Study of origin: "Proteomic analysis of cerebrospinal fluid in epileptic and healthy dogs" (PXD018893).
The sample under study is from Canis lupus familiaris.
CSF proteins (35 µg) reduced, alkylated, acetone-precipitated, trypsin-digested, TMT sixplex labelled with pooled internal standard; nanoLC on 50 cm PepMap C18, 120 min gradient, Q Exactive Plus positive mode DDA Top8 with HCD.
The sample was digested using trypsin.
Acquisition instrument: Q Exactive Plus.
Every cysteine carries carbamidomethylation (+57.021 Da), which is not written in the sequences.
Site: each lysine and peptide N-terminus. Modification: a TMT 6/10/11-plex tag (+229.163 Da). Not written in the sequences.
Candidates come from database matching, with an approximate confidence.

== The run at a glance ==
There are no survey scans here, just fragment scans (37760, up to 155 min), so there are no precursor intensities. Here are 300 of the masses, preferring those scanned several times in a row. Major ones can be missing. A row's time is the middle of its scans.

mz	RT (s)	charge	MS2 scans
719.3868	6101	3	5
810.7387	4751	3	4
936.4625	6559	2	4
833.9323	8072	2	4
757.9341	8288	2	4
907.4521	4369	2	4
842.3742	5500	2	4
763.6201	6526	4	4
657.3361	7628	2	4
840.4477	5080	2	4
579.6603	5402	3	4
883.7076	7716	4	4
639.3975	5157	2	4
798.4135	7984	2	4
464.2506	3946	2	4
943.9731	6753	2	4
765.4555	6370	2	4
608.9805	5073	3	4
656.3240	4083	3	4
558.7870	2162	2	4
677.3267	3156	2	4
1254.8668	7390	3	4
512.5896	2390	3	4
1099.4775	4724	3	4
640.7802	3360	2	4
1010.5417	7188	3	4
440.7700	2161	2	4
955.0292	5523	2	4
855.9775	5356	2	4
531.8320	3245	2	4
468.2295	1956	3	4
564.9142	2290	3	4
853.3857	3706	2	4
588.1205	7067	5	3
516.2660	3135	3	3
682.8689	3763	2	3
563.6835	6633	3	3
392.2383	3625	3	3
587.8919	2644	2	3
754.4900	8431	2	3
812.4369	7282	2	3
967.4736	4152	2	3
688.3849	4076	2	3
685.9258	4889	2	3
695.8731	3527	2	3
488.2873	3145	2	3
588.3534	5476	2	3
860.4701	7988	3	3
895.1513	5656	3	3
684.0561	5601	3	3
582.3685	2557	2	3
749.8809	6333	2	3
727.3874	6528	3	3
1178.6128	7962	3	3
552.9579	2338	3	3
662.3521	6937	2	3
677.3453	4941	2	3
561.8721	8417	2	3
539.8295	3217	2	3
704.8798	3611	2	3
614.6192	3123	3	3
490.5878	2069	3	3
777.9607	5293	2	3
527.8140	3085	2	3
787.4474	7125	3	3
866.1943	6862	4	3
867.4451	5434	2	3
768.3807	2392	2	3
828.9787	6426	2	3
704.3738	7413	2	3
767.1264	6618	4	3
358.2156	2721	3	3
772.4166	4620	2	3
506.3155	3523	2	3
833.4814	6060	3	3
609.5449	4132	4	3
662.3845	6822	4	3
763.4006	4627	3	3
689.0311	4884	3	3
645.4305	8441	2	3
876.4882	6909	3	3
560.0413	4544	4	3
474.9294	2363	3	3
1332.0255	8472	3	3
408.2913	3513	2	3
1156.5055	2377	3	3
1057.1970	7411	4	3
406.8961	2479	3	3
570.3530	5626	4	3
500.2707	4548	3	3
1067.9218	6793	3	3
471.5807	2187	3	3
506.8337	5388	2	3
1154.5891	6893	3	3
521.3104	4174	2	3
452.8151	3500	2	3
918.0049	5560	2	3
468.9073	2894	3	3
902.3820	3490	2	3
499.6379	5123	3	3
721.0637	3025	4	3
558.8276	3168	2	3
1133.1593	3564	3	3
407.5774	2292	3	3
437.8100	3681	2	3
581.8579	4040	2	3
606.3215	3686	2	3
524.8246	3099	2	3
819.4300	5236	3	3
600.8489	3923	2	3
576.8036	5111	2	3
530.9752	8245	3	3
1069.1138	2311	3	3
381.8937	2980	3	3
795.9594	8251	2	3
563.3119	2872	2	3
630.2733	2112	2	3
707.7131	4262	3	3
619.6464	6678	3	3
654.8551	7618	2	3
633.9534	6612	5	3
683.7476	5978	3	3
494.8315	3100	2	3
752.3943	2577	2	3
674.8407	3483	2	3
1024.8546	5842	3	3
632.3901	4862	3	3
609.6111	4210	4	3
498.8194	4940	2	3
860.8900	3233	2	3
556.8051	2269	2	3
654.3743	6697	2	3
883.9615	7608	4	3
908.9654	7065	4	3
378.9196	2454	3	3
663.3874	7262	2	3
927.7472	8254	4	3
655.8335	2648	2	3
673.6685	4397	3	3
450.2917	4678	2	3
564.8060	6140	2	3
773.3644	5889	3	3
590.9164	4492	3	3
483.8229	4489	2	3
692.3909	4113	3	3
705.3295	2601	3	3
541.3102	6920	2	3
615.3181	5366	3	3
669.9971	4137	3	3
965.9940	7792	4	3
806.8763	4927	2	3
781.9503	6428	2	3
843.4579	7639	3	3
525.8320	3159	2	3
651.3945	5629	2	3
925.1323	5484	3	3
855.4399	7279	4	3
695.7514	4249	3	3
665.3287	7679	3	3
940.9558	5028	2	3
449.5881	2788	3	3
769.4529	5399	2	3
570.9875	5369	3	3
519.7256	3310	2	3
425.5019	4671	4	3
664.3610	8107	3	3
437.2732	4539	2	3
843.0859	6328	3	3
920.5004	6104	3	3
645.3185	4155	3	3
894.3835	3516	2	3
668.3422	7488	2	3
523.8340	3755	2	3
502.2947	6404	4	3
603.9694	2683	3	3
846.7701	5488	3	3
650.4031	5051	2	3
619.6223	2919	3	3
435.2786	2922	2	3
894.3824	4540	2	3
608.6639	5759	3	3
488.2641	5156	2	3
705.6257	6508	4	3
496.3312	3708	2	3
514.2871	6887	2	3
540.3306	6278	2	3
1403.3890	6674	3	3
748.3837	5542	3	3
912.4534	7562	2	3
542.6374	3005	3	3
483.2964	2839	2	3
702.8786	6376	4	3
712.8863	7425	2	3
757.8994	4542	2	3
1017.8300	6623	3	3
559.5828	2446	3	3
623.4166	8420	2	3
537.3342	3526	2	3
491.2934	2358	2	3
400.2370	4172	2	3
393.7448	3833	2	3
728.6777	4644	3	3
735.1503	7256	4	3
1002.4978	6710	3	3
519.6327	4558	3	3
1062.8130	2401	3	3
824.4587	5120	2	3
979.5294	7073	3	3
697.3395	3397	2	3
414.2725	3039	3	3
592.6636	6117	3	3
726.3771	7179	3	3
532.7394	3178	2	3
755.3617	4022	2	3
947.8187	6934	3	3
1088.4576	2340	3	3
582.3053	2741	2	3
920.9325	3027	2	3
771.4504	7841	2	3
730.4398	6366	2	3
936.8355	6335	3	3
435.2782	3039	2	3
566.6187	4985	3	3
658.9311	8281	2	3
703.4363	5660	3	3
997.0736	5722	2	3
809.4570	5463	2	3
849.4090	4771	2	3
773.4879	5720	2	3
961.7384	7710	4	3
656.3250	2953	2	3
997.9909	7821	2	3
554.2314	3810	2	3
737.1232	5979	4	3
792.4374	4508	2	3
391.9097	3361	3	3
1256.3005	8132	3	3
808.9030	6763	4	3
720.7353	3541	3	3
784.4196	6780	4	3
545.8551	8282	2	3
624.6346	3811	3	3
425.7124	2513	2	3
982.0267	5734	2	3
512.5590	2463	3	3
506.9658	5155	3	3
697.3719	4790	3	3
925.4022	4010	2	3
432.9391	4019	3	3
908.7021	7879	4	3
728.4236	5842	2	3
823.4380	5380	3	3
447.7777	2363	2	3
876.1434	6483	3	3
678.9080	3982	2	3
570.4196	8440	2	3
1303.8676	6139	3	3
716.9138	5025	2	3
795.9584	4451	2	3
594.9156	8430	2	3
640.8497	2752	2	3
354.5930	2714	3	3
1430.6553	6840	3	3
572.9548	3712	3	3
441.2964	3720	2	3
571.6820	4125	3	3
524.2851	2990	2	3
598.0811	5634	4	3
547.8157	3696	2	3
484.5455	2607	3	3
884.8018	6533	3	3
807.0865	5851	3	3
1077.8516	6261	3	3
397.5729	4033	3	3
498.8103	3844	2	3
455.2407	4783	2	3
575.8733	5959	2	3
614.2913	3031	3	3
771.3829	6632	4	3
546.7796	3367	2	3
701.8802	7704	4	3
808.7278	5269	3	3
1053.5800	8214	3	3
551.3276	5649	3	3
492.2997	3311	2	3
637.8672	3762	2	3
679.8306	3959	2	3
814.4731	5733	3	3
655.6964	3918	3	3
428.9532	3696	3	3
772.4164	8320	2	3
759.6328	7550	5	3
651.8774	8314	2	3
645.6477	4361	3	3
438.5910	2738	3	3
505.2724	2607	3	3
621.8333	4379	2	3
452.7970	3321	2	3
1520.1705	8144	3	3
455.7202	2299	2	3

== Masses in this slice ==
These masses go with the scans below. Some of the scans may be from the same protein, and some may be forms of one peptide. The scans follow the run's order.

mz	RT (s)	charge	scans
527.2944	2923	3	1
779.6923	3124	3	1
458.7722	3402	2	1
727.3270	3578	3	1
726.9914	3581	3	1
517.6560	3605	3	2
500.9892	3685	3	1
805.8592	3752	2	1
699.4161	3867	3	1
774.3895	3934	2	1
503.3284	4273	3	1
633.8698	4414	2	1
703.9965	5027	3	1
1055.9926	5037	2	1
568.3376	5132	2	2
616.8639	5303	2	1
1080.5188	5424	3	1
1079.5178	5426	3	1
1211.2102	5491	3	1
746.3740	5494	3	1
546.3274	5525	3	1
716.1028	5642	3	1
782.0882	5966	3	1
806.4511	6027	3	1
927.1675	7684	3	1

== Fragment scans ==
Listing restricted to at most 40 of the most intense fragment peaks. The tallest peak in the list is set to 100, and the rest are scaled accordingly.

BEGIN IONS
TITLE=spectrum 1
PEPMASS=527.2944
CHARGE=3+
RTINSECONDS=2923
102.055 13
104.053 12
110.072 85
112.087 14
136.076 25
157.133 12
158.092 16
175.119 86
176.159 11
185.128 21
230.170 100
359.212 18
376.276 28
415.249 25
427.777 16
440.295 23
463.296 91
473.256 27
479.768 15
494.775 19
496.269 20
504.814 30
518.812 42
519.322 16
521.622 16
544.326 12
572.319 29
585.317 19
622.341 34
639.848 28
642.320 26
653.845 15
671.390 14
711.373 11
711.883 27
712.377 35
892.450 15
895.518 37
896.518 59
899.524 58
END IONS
Labelled peaks: 230.170: intact tag, 175.119: y1, 110.072: imm(H), 622.341: y5, 572.319: b3, 473.256: b2, 496.269: y8-NH3²⁺, 585.317: b8²⁺, 359.212: b1, 158.092: y1-NH3, 521.622: precursor-NH3³⁺, 479.768: b6²⁺, 653.845: b9²⁺, 892.450: y7-NH3, 671.390: b4, 112.087: imm(R-NH3), 102.055: imm(E), 544.326: a3, 104.053: imm(M)
ID: ENVVMRPNHVR
Certainty: high
From: WAP, Kazal, immunoglobulin, Kunitz and NTR domain-containing protein 2 (WFIKKN2, A0A8C0NKQ9)

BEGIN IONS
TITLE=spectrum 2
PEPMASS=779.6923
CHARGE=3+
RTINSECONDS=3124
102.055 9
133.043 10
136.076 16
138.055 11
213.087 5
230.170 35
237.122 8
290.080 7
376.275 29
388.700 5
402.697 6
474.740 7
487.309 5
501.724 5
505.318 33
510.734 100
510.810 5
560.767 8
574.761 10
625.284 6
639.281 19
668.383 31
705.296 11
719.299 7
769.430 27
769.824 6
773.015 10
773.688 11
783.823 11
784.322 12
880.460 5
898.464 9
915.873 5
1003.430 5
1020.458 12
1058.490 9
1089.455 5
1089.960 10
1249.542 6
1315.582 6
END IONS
Labelled peaks: 510.734: b6²⁺, 230.170: intact tag, 505.318: y2, 668.383: y3, 376.275: y1, 769.430: y4, 639.281: b8²⁺, 136.076: imm(Y), 784.322: b10²⁺ M+1, 1020.458: b6, 783.823: b10²⁺, 133.043: imm(C(cam)), 574.761: b7²⁺, 773.015: precursor-H2O³⁺, 102.055: imm(E), 1058.490: y6, 898.464: y5, 290.080: int. EC, 719.299: b9²⁺, 402.697: b4²⁺, 1315.582: y8, 487.309: y2-H2O, 501.724: b6-H2O²⁺, 915.873: b12²⁺, 880.460: y5-H2O, 1003.430: b6-NH3
ID: RECETDQECETYEK with an M+2 precursor
Certainty: high
From: WAP, Kazal, immunoglobulin, Kunitz and NTR domain-containing protein 2 (WFIKKN2, A0A8C0NKQ9)

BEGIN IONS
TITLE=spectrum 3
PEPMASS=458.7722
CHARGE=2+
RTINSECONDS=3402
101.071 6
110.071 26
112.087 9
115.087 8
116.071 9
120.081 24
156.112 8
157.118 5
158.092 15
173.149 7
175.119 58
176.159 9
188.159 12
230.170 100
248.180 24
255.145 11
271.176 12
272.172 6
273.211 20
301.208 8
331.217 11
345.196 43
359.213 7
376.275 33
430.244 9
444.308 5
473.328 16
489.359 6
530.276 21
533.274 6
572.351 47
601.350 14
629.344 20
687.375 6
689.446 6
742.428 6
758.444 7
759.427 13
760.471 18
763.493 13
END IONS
Labelled peaks: 230.170: intact tag, 175.119: y1, 572.351: y6, 345.196: b1, 530.276: b4, 629.344: b5, 158.092: y1-NH3, 601.350: a5, 271.176: y2-NH3, 112.087: imm(R-NH3), 742.428: b6
ID: N[Deamidated]AGGVLR
Certainty: fairly high
From: WAP, Kazal, immunoglobulin, Kunitz and NTR domain-containing protein 2 (WFIKKN2, A0A8C0NKQ9)

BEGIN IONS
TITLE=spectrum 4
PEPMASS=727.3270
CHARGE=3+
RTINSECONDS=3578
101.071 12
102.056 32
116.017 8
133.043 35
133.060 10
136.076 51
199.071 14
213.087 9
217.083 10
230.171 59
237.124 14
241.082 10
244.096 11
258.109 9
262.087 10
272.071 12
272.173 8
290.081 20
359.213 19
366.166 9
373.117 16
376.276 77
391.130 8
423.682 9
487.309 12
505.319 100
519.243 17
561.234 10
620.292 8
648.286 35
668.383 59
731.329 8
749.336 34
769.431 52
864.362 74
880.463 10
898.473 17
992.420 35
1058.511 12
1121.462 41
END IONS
Labelled peaks: 505.319: y2, 376.276: y1, 864.362: b5, 668.383: y3, 230.171: intact tag, 769.431: y4, 136.076: imm(Y), 1121.462: b7, 992.420: b6, 133.043: imm(C(cam)), 648.286: b3, 749.336: b4, 102.056: imm(E), 290.081: int. CE, 359.213: b1, 898.473: y5, 519.243: b2, 373.117: int. CET-H2O, 199.071: int. TD-H2O, 101.071: imm(Q), 487.309: y2-H2O, 272.071: int. CE-H2O, 1058.511: y6, 244.096: int. DQ, 217.083: int. TD, 262.087: int. CE-CO, 880.463: y5-H2O, 258.109: int. QE, 391.130: int. CET, 620.292: a3, 731.329: b4-H2O
ID: ECETDQECETYEK with an M+1 precursor
Certainty: high
From: WAP, Kazal, immunoglobulin, Kunitz and NTR domain-containing protein 2 (WFIKKN2, A0A8C0NKQ9)

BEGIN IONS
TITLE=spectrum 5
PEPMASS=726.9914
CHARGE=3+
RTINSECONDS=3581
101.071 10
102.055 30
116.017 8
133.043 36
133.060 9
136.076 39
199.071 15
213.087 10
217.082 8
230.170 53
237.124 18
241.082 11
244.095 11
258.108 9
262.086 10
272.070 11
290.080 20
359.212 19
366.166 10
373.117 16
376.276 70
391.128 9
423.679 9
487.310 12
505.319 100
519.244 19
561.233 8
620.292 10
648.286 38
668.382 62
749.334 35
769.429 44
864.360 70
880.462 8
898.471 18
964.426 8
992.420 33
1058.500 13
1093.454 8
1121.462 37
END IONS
Labelled peaks: 505.319: y2, 376.276: y1, 864.360: b5, 668.382: y3, 230.170: intact tag, 769.429: y4, 136.076: imm(Y), 648.286: b3, 1121.462: b7, 133.043: imm(C(cam)), 749.334: b4, 992.420: b6, 102.055: imm(E), 290.080: int. CE, 359.212: b1, 519.244: b2, 898.471: y5, 373.117: int. CET-H2O, 199.071: int. TD-H2O, 1058.500: y6, 487.310: y2-H2O, 272.070: int. CE-H2O, 262.086: int. CE-CO, 101.071: imm(Q), 620.292: a3, 391.128: int. CET, 258.108: int. QE, 880.462: y5-H2O, 964.426: a6, 217.082: int. TD
ID: ECETDQECETYEK
Certainty: high
From: WAP, Kazal, immunoglobulin, Kunitz and NTR domain-containing protein 2 (WFIKKN2, A0A8C0NKQ9)

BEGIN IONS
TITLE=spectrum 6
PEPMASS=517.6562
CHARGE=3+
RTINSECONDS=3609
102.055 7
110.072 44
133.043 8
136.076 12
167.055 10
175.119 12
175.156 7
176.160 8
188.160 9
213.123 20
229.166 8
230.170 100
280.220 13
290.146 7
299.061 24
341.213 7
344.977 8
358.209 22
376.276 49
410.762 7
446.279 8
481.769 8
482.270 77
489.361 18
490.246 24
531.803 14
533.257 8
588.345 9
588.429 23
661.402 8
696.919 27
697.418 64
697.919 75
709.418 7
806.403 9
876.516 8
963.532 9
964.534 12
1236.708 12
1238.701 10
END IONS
Labelled peaks: 230.170: intact tag, 482.270: b4²⁺, 376.276: y1, 588.429: y3, 489.361: y2, 531.803: b5²⁺, 964.534: y6, 963.532: b4, 588.345: b6²⁺, 133.043: imm(C(cam))
ID: KTCDVLK
Certainty: high
From: WAP, Kazal, immunoglobulin, Kunitz and NTR domain-containing protein 2 (WFIKKN2, A0A8C0NKQ9)

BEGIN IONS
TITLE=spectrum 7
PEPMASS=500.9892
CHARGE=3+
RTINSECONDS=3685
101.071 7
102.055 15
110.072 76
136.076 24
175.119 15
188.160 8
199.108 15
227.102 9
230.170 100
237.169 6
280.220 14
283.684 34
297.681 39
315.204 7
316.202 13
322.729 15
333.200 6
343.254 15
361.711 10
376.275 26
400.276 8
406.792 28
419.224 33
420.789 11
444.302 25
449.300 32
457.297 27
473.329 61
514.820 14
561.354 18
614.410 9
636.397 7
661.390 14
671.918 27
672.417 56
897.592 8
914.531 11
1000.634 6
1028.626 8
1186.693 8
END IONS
Labelled peaks: 230.170: intact tag, 473.329: y2, 449.300: b5²⁺, 376.275: y1, 322.729: b2²⁺, 661.390: y4, 514.820: b6²⁺, 420.789: b4²⁺, 914.531: y7, 1028.626: b6, 897.592: b5, 1000.634: a6, 237.169: y2²⁺
ID: KGPVGMPK
Certainty: high
From: WAP, Kazal, immunoglobulin, Kunitz and NTR domain-containing protein 2 (WFIKKN2, A0A8C0NKQ9)

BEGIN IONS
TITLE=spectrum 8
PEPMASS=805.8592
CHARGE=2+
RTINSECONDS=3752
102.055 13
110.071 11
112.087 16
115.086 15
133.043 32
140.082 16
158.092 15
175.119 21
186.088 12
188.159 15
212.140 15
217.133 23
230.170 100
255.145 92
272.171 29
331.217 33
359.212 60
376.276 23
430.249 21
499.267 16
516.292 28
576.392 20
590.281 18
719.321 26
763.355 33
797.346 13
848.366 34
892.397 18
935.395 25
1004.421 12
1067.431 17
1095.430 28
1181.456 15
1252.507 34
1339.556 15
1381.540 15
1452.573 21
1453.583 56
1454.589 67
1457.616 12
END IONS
Labelled peaks: 230.170: intact tag, 255.145: y2-NH3, 359.212: b1, 848.366: b5, 1252.507: y10, 331.217: a1, 763.355: y6, 133.043: imm(C(cam)), 272.171: y2, 1095.430: b7, 516.292: y4, 719.321: b4, 935.395: b6, 430.249: b2, 175.119: y1, 892.397: y7, 590.281: b3, 1067.431: a7, 499.267: y4-NH3, 112.087: imm(R-NH3), 158.092: y1-NH3, 1339.556: b9, 102.055: imm(E), 797.346: precursor-NH3²⁺, 1004.421: y8-NH3
ID: EACEESCPFPR
Certainty: high
From: WAP, Kazal, immunoglobulin, Kunitz and NTR domain-containing protein 2 (WFIKKN2, A0A8C0NKQ9)

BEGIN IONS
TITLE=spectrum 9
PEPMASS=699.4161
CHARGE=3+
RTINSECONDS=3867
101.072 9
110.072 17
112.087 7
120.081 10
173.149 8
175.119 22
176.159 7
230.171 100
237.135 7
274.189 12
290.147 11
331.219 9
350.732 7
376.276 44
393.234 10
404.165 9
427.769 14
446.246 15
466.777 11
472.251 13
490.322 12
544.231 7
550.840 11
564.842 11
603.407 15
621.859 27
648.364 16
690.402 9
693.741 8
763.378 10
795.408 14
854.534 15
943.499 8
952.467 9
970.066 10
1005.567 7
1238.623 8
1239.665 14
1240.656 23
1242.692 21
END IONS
Labelled peaks: 230.171: intact tag, 376.276: y1, 621.859: b7²⁺, 854.534: y6, 603.407: y3, 446.246: b2, 427.769: y6²⁺, 490.322: y2, 466.777: b4²⁺, 564.842: b6²⁺, 331.219: a1, 693.741: precursor-NH3³⁺, 350.732: y4²⁺
ID: ESKEPVNPGPLNK
Certainty: high
From: Ig-like domain-containing protein (A0A8C0M3T0)

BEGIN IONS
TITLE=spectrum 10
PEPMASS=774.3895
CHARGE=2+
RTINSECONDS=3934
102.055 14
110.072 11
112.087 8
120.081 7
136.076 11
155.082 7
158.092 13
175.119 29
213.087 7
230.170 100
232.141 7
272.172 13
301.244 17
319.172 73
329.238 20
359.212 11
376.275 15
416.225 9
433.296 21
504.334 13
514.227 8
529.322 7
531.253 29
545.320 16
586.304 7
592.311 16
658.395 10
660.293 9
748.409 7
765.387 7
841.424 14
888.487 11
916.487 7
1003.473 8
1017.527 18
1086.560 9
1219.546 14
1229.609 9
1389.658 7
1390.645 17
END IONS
Labelled peaks: 230.170: intact tag, 319.172: y3, 531.253: y5, 175.119: y1, 329.238: b1, 1017.527: b7, 301.244: a1, 1219.546: y11, 102.055: imm(E), 158.092: y1-NH3, 888.487: b6, 658.395: b4, 1229.609: b9, 660.293: y6, 112.087: imm(R-NH3), 514.227: y5-NH3, 1003.473: y9, 213.087: int. PD, 232.141: y2, 765.387: precursor-H2O²⁺
ID: VSELTEEPDSGR
Certainty: high
From: WAP, Kazal, immunoglobulin, Kunitz and NTR domain-containing protein 2 (WFIKKN2, A0A8C0NKQ9)

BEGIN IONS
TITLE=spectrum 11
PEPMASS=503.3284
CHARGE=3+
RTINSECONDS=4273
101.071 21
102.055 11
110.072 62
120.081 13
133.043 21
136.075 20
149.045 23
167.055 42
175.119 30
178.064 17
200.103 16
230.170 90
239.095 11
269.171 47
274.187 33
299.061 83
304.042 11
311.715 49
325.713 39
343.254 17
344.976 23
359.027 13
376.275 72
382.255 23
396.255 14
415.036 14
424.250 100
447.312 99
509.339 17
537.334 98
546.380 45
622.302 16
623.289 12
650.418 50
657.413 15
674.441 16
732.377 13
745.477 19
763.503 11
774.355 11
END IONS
Labelled peaks: 424.250: b2, 447.312: y2, 537.334: b3, 230.170: intact tag, 376.275: y1, 110.072: imm(H), 650.418: b4, 269.171: b3²⁺, 546.380: y3, 325.713: b4²⁺, 382.255: b5²⁺, 101.071: imm(Q), 745.477: y5, 509.339: a3, 674.441: y4, 200.103: int. AQ, 657.413: y4-NH3, 396.255: a2, 763.503: b5
ID: GHLIIAQVAK
Certainty: high
From: Biotinidase (BTD, A0A8I3PQM5)

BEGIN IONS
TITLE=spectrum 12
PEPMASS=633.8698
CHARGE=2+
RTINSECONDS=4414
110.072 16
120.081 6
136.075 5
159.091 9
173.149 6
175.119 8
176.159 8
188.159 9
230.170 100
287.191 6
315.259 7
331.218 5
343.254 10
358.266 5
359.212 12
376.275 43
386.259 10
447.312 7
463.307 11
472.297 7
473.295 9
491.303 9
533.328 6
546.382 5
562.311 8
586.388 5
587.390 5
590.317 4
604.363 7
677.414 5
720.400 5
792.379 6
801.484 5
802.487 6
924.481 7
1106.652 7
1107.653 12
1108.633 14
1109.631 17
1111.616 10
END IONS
Labelled peaks: 230.170: intact tag, 376.275: y1, 343.254: b1, 924.481: y6, 315.259: a1, 546.382: y3, 358.266: y1-H2O, 677.414: y4, 590.317: b3
ID: LSCMAVK
Certainty: high
From: Biotinidase (BTD, A0A8I3PQM5)

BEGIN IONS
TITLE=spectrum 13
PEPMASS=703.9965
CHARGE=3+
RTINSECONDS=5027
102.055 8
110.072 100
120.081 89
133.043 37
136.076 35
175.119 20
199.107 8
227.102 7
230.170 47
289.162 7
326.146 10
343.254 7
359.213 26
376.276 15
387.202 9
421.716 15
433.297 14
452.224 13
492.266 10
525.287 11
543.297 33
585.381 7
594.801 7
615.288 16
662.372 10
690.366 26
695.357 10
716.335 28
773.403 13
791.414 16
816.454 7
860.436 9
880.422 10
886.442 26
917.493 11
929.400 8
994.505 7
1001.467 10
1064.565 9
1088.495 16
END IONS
Labelled peaks: 120.081: imm(F), 230.170: intact tag, 133.043: imm(C(cam)), 136.076: imm(Y), 543.297: b3, 716.335: y5, 690.366: b4, 886.442: y7, 359.213: b1, 175.119: y1, 615.288: y4, 791.414: b5, 1088.495: y9, 452.224: y3, 773.403: b5-H2O, 525.287: b3-H2O, 1001.467: y8, 662.372: a4, 102.055: imm(E), 289.162: y2
ID: EPSFTCASDGLTYYNR
Certainty: high
From: WAP, Kazal, immunoglobulin, Kunitz and NTR domain-containing protein 2 (WFIKKN2, A0A8C0NKQ9)

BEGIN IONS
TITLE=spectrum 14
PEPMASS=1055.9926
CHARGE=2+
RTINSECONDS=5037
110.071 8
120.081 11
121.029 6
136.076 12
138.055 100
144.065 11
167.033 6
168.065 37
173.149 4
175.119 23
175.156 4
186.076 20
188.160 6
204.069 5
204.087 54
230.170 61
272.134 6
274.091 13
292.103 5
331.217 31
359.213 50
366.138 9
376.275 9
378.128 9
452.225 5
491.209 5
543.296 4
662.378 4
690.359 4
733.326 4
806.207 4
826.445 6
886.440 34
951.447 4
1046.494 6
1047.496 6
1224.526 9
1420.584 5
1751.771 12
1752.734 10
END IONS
Labelled peaks: 230.170: intact tag, 359.213: b1, 886.440: y7, 331.217: a1, 175.119: y1, 1751.771: y15, 136.076: imm(Y), 120.081: imm(F), 272.134: y2-NH3, 1046.494: precursor-H2O²⁺, 452.225: y3, 690.359: b4, 543.296: b3, 951.447: b6
ID: EPSFTCASDGLTYYNR with an M+1 precursor
Certainty: fairly high
From: WAP, Kazal, immunoglobulin, Kunitz and NTR domain-containing protein 2 (WFIKKN2, A0A8C0NKQ9)

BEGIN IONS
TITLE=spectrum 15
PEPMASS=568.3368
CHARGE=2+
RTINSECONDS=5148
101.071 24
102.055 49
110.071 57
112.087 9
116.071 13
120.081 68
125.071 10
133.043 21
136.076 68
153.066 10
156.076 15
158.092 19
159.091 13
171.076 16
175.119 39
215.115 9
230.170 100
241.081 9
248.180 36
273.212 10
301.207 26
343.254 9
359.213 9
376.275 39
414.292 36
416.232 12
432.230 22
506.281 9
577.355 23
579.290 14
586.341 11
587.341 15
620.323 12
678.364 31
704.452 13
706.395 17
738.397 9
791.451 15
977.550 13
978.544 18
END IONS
Labelled peaks: 230.170: intact tag, 120.081: imm(F), 175.119: y1, 678.364: b4, 432.230: b2, 158.092: y1-NH3, 791.451: b5, 579.290: b3, 704.452: y6, 215.115: y2-NH3, 112.087: imm(R-NH3)
ID: SDFVILGR
Certainty: high
From: WAP, Kazal, immunoglobulin, Kunitz and NTR domain-containing protein 2 (WFIKKN2, A0A8C0NKQ9)

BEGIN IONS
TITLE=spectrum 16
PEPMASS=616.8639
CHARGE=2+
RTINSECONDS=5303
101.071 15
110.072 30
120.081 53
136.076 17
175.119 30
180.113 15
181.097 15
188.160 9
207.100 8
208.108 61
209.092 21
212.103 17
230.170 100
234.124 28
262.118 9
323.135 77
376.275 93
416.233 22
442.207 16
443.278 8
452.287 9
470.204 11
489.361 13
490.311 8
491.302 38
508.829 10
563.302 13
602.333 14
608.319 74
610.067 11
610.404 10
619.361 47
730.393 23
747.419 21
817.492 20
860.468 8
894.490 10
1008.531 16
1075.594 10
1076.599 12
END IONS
Labelled peaks: 230.170: intact tag, 120.081: imm(F), 175.119: y1, 416.233: b2, 817.492: y7, 563.302: b3, 860.468: b6
ID: ADFPLSVVR
Certainty: fairly high
From: WAP, Kazal, immunoglobulin, Kunitz and NTR domain-containing protein 2 (WFIKKN2, A0A8C0NKQ9)

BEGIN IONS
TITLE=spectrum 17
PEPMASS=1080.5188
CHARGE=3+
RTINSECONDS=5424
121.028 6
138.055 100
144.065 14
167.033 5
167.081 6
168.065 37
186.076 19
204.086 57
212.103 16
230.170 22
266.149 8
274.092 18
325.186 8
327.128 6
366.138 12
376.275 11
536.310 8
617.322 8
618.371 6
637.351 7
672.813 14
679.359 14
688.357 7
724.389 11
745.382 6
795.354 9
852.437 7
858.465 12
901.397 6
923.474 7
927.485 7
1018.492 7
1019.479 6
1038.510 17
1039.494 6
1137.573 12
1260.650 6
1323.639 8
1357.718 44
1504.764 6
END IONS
Labelled peaks: 230.170: intact tag, 1038.510: y7, 672.813: b10²⁺, 1137.573: y8, 858.465: b6, 724.389: y4, 376.275: y1, 795.354: b12²⁺, 536.310: y2, 1323.639: y9, 617.322: b3, 325.186: int. PNL, 1018.492: b7, 923.474: y6, 637.351: y3, 852.437: y5, 688.357: b4, 745.382: b5, 327.128: int. PND
ID: YSHAGICPNDMNPNLWVDAQSTCK with an M+3 precursor
Certainty: fairly high
Alternatives: YSHAGICPNDMNPN[Deamidated]LWVDAQSTCK with an M+2 precursor (very low)
From: WAP, Kazal, immunoglobulin, Kunitz and NTR domain-containing protein 2 (WFIKKN2, A0A8C0NKQ9)

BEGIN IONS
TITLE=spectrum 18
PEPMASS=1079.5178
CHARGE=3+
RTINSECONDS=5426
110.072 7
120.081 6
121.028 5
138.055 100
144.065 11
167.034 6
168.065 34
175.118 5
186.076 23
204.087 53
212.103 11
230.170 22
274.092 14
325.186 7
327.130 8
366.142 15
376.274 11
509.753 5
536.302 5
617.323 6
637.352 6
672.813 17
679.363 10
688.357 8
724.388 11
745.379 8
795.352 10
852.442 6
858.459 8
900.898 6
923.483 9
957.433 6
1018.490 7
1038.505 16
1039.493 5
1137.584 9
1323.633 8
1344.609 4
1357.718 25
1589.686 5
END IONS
Labelled peaks: 230.170: intact tag, 672.813: b10²⁺, 1038.505: y7, 376.274: y1, 724.388: y4, 795.352: b12²⁺, 1137.584: y8, 923.483: y6, 858.459: b6, 745.379: b5, 1323.633: y9, 688.357: b4, 327.130: int. PND, 325.186: int. PNL, 110.072: imm(H), 1018.490: b7, 617.323: b3, 957.433: b15²⁺, 637.352: y3, 852.442: y5, 900.898: b14²⁺, 1589.686: b12, 536.302: y2, 509.753: b7²⁺, 1344.609: b10
ID: YSHAGICPNDMNPNLWVDAQSTCK
Certainty: high
From: WAP, Kazal, immunoglobulin, Kunitz and NTR domain-containing protein 2 (WFIKKN2, A0A8C0NKQ9)

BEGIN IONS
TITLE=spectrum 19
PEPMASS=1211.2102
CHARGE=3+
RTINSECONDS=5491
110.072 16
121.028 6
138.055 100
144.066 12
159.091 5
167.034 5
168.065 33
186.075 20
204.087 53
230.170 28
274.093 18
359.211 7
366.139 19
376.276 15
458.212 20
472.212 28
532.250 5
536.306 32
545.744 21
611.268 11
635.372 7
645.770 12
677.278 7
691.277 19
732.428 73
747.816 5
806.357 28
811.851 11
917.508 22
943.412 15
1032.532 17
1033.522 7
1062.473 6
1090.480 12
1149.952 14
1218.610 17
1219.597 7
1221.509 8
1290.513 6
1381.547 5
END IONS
Labelled peaks: 732.428: y4, 536.306: y2, 806.357: b5, 472.212: b6²⁺, 230.170: intact tag, 917.508: y6, 545.744: b7²⁺, 691.277: b9²⁺, 1032.532: y7, 1218.610: y8, 110.072: imm(H), 943.412: b6, 376.276: y1, 1149.952: b17²⁺, 1090.480: b7, 611.268: b8²⁺, 811.851: b11²⁺, 1221.509: b8, 359.211: b1, 635.372: y3, 1290.513: b19-H2O²⁺, 1381.547: b9, 159.091: imm(W), 747.816: b10²⁺
ID: EATCDHFMCLQQGSECDIWDGQPVCK with an M+2 precursor
Certainty: high
From: WAP, Kazal, immunoglobulin, Kunitz and NTR domain-containing protein 2 (WFIKKN2, A0A8C0NKQ9)

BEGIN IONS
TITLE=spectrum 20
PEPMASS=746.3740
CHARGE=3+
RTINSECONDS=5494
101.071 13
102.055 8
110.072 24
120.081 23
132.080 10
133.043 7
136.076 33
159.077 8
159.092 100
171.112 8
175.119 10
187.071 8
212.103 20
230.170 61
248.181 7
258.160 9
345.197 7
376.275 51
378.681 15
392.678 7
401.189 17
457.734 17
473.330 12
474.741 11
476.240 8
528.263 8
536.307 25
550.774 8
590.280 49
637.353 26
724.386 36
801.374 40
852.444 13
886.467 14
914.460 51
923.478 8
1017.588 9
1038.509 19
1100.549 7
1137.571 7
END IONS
Compared with scan 18, the neutral mass is about 999.43 Da lighter. The peaks in common include scan 18's y1, y2, y3, y4, y5, y6, y7 and y8.
Labelled peaks: 159.092: imm(W), 230.170: intact tag, 914.460: b6, 376.275: y1, 590.280: b3, 801.374: b5, 724.386: y4, 637.353: y3, 536.307: y2, 212.103: int. NP, 1038.509: y7, 886.467: a6, 101.071: imm(Q), 852.444: y5, 159.077: int. DA-CO, 923.478: y6, 187.071: int. DA, 476.240: b2, 345.197: b1, 133.043: imm(C(cam)), 1137.571: y8
ID: DMNPNLWVDAQSTCK
Certainty: high
From: WAP, Kazal, immunoglobulin, Kunitz and NTR domain-containing protein 2 (WFIKKN2, A0A8C0NKQ9)

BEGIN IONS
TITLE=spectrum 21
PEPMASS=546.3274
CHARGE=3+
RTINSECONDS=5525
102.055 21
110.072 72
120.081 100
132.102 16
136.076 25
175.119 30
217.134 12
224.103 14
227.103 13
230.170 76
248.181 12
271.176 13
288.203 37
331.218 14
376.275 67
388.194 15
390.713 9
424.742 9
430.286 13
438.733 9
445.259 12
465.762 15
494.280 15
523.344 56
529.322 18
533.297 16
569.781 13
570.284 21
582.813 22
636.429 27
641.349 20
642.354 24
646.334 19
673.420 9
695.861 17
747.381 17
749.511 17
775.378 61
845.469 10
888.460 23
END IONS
Labelled peaks: 120.081: imm(F), 230.170: intact tag, 376.275: y1, 775.378: b5, 523.344: y2, 636.429: y3, 888.460: b6, 102.055: imm(E), 646.334: b4, 749.511: y4, 747.381: a5, 445.259: b2
ID: SQSNEILLFK
Certainty: high
From: Pentraxin family member (CRP, A0A8C0T016)

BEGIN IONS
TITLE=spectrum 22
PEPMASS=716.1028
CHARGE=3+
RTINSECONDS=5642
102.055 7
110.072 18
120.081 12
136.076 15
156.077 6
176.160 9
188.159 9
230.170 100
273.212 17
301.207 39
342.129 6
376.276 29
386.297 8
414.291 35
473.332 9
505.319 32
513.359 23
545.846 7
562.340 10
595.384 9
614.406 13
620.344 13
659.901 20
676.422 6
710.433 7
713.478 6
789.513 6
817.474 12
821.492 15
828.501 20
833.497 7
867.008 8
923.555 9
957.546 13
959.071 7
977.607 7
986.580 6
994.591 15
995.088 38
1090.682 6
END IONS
Labelled peaks: 230.170: intact tag, 301.207: b1, 414.291: b2, 505.319: y2, 376.276: y1, 513.359: b3, 828.501: b6, 659.901: y7²⁺, 273.212: a1, 821.492: b11²⁺, 614.406: b4, 620.344: y3, 957.546: b7, 817.474: y10²⁺, 595.384: y6²⁺, 923.555: y12²⁺, 386.297: a2, 867.008: y11²⁺, 102.055: imm(E), 710.433: precursor-NH3³⁺, 545.846: y5²⁺, 977.607: y4, 1090.682: y5, 713.478: b5
ID: ALVTVDEVLKDEK
Certainty: high
From: WAP, Kazal, immunoglobulin, Kunitz and NTR domain-containing protein 2 (WFIKKN2, A0A8C0NKQ9)

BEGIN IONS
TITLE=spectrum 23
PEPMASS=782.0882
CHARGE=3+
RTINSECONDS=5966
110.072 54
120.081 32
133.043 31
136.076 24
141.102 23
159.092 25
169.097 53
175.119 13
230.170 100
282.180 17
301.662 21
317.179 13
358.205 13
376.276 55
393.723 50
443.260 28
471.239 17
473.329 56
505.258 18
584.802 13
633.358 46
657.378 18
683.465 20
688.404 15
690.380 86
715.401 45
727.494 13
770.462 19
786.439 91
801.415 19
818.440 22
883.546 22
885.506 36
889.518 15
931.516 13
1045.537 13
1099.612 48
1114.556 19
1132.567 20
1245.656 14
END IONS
Labelled peaks: 230.170: intact tag, 786.439: b6, 690.380: y4, 376.276: y1, 169.097: int. PA, 1099.612: y8, 633.358: y3, 715.401: b5, 885.506: b7, 133.043: imm(C(cam)), 141.102: int. PA-CO, 818.440: y5, 1132.567: b9, 801.415: y5-NH3, 1114.556: b9-H2O, 282.180: int. PLA, 1245.656: b10, 931.516: y6, 1045.537: b8, 317.179: y3²⁺
ID: MSGPLAVCSLPALQGPCK
Certainty: high
From: WAP, Kazal, immunoglobulin, Kunitz and NTR domain-containing protein 2 (WFIKKN2, A0A8C0NKQ9)

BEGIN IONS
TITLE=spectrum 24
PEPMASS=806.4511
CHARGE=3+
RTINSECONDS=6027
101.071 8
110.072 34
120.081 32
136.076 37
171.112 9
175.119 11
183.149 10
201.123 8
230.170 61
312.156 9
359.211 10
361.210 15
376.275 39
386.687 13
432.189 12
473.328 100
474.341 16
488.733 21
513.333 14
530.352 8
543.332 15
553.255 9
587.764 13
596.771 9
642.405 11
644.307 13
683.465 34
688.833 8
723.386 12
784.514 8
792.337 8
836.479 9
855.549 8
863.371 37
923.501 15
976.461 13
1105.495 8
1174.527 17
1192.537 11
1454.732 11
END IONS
Labelled peaks: 230.170: intact tag, 376.275: y1, 136.076: imm(Y), 110.072: imm(H), 923.501: b7, 513.333: y2, 723.386: b5
ID: GVSSYLSPPSPLDLYVHK
Certainty: fairly high
From: Ig-like domain-containing protein (A0A8C0M3T0)

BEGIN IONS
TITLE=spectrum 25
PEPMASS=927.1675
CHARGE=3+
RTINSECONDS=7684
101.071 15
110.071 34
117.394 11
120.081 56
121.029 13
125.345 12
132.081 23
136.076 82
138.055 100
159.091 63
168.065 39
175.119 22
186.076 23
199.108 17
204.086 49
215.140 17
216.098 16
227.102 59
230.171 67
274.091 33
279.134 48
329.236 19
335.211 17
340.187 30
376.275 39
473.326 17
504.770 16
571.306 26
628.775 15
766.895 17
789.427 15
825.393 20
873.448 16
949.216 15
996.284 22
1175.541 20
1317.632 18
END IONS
Labelled peaks: no assignments
ID: no peptide assigned

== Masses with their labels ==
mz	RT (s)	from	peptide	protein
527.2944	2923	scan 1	ENVVMRPNHVR	WFIKKN2
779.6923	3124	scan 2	RECETDQECETYEK with an M+2 precursor	WFIKKN2
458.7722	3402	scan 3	N[Deamidated]AGGVLR	WFIKKN2
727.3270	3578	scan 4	ECETDQECETYEK with an M+1 precursor	WFIKKN2
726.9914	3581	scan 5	ECETDQECETYEK	WFIKKN2
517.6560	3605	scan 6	KTCDVLK	WFIKKN2
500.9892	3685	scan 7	KGPVGMPK	WFIKKN2
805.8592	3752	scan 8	EACEESCPFPR	WFIKKN2
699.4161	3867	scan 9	ESKEPVNPGPLNK	Ig-like domain-containing protein (A0A8C0M3T0)
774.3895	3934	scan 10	VSELTEEPDSGR	WFIKKN2
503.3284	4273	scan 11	GHLIIAQVAK	BTD
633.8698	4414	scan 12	LSCMAVK	BTD
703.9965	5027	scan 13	EPSFTCASDGLTYYNR	WFIKKN2
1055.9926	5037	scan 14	EPSFTCASDGLTYYNR with an M+1 precursor	WFIKKN2
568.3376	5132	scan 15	SDFVILGR	WFIKKN2
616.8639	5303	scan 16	ADFPLSVVR	WFIKKN2
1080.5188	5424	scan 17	YSHAGICPNDMNPNLWVDAQSTCK with an M+3 precursor	WFIKKN2
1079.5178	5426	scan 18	YSHAGICPNDMNPNLWVDAQSTCK	WFIKKN2
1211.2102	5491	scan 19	EATCDHFMCLQQGSECDIWDGQPVCK with an M+2 precursor	WFIKKN2
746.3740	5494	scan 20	DMNPNLWVDAQSTCK	WFIKKN2
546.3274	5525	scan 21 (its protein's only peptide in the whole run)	SQSNEILLFK	CRP (rests on one peptide)
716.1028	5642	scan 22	ALVTVDEVLKDEK	WFIKKN2
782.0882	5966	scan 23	MSGPLAVCSLPALQGPCK	WFIKKN2
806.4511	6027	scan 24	GVSSYLSPPSPLDLYVHK	Ig-like domain-containing protein (A0A8C0M3T0)
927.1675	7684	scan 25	unlabelled	-

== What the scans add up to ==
- Scans 1, 2, 3, 4, 5, 6, 7, 8, 10, 13, 14, 15, 16, 17, 18, 19, 20, 22 and 23: 16 peptides of WAP, Kazal, immunoglobulin, Kunitz and NTR domain-containing protein 2 (WFIKKN2, A0A8C0NKQ9). These scans cover residues 39-76, 99-132, 140-155, 250-260, 290-305, 378-395, 429-439, 460-492 and 563-569 of its 575 residues.
- Scans 9 and 24: 2 peptides of Ig-like domain-containing protein (A0A8C0M3T0). These scans cover residues 178-195 and 219-231 of its 499 residues.
- Scans 11 and 12: 2 peptides of Biotinidase (BTD, A0A8I3PQM5). These scans cover residues 147-153 and 319-328 of its 565 residues.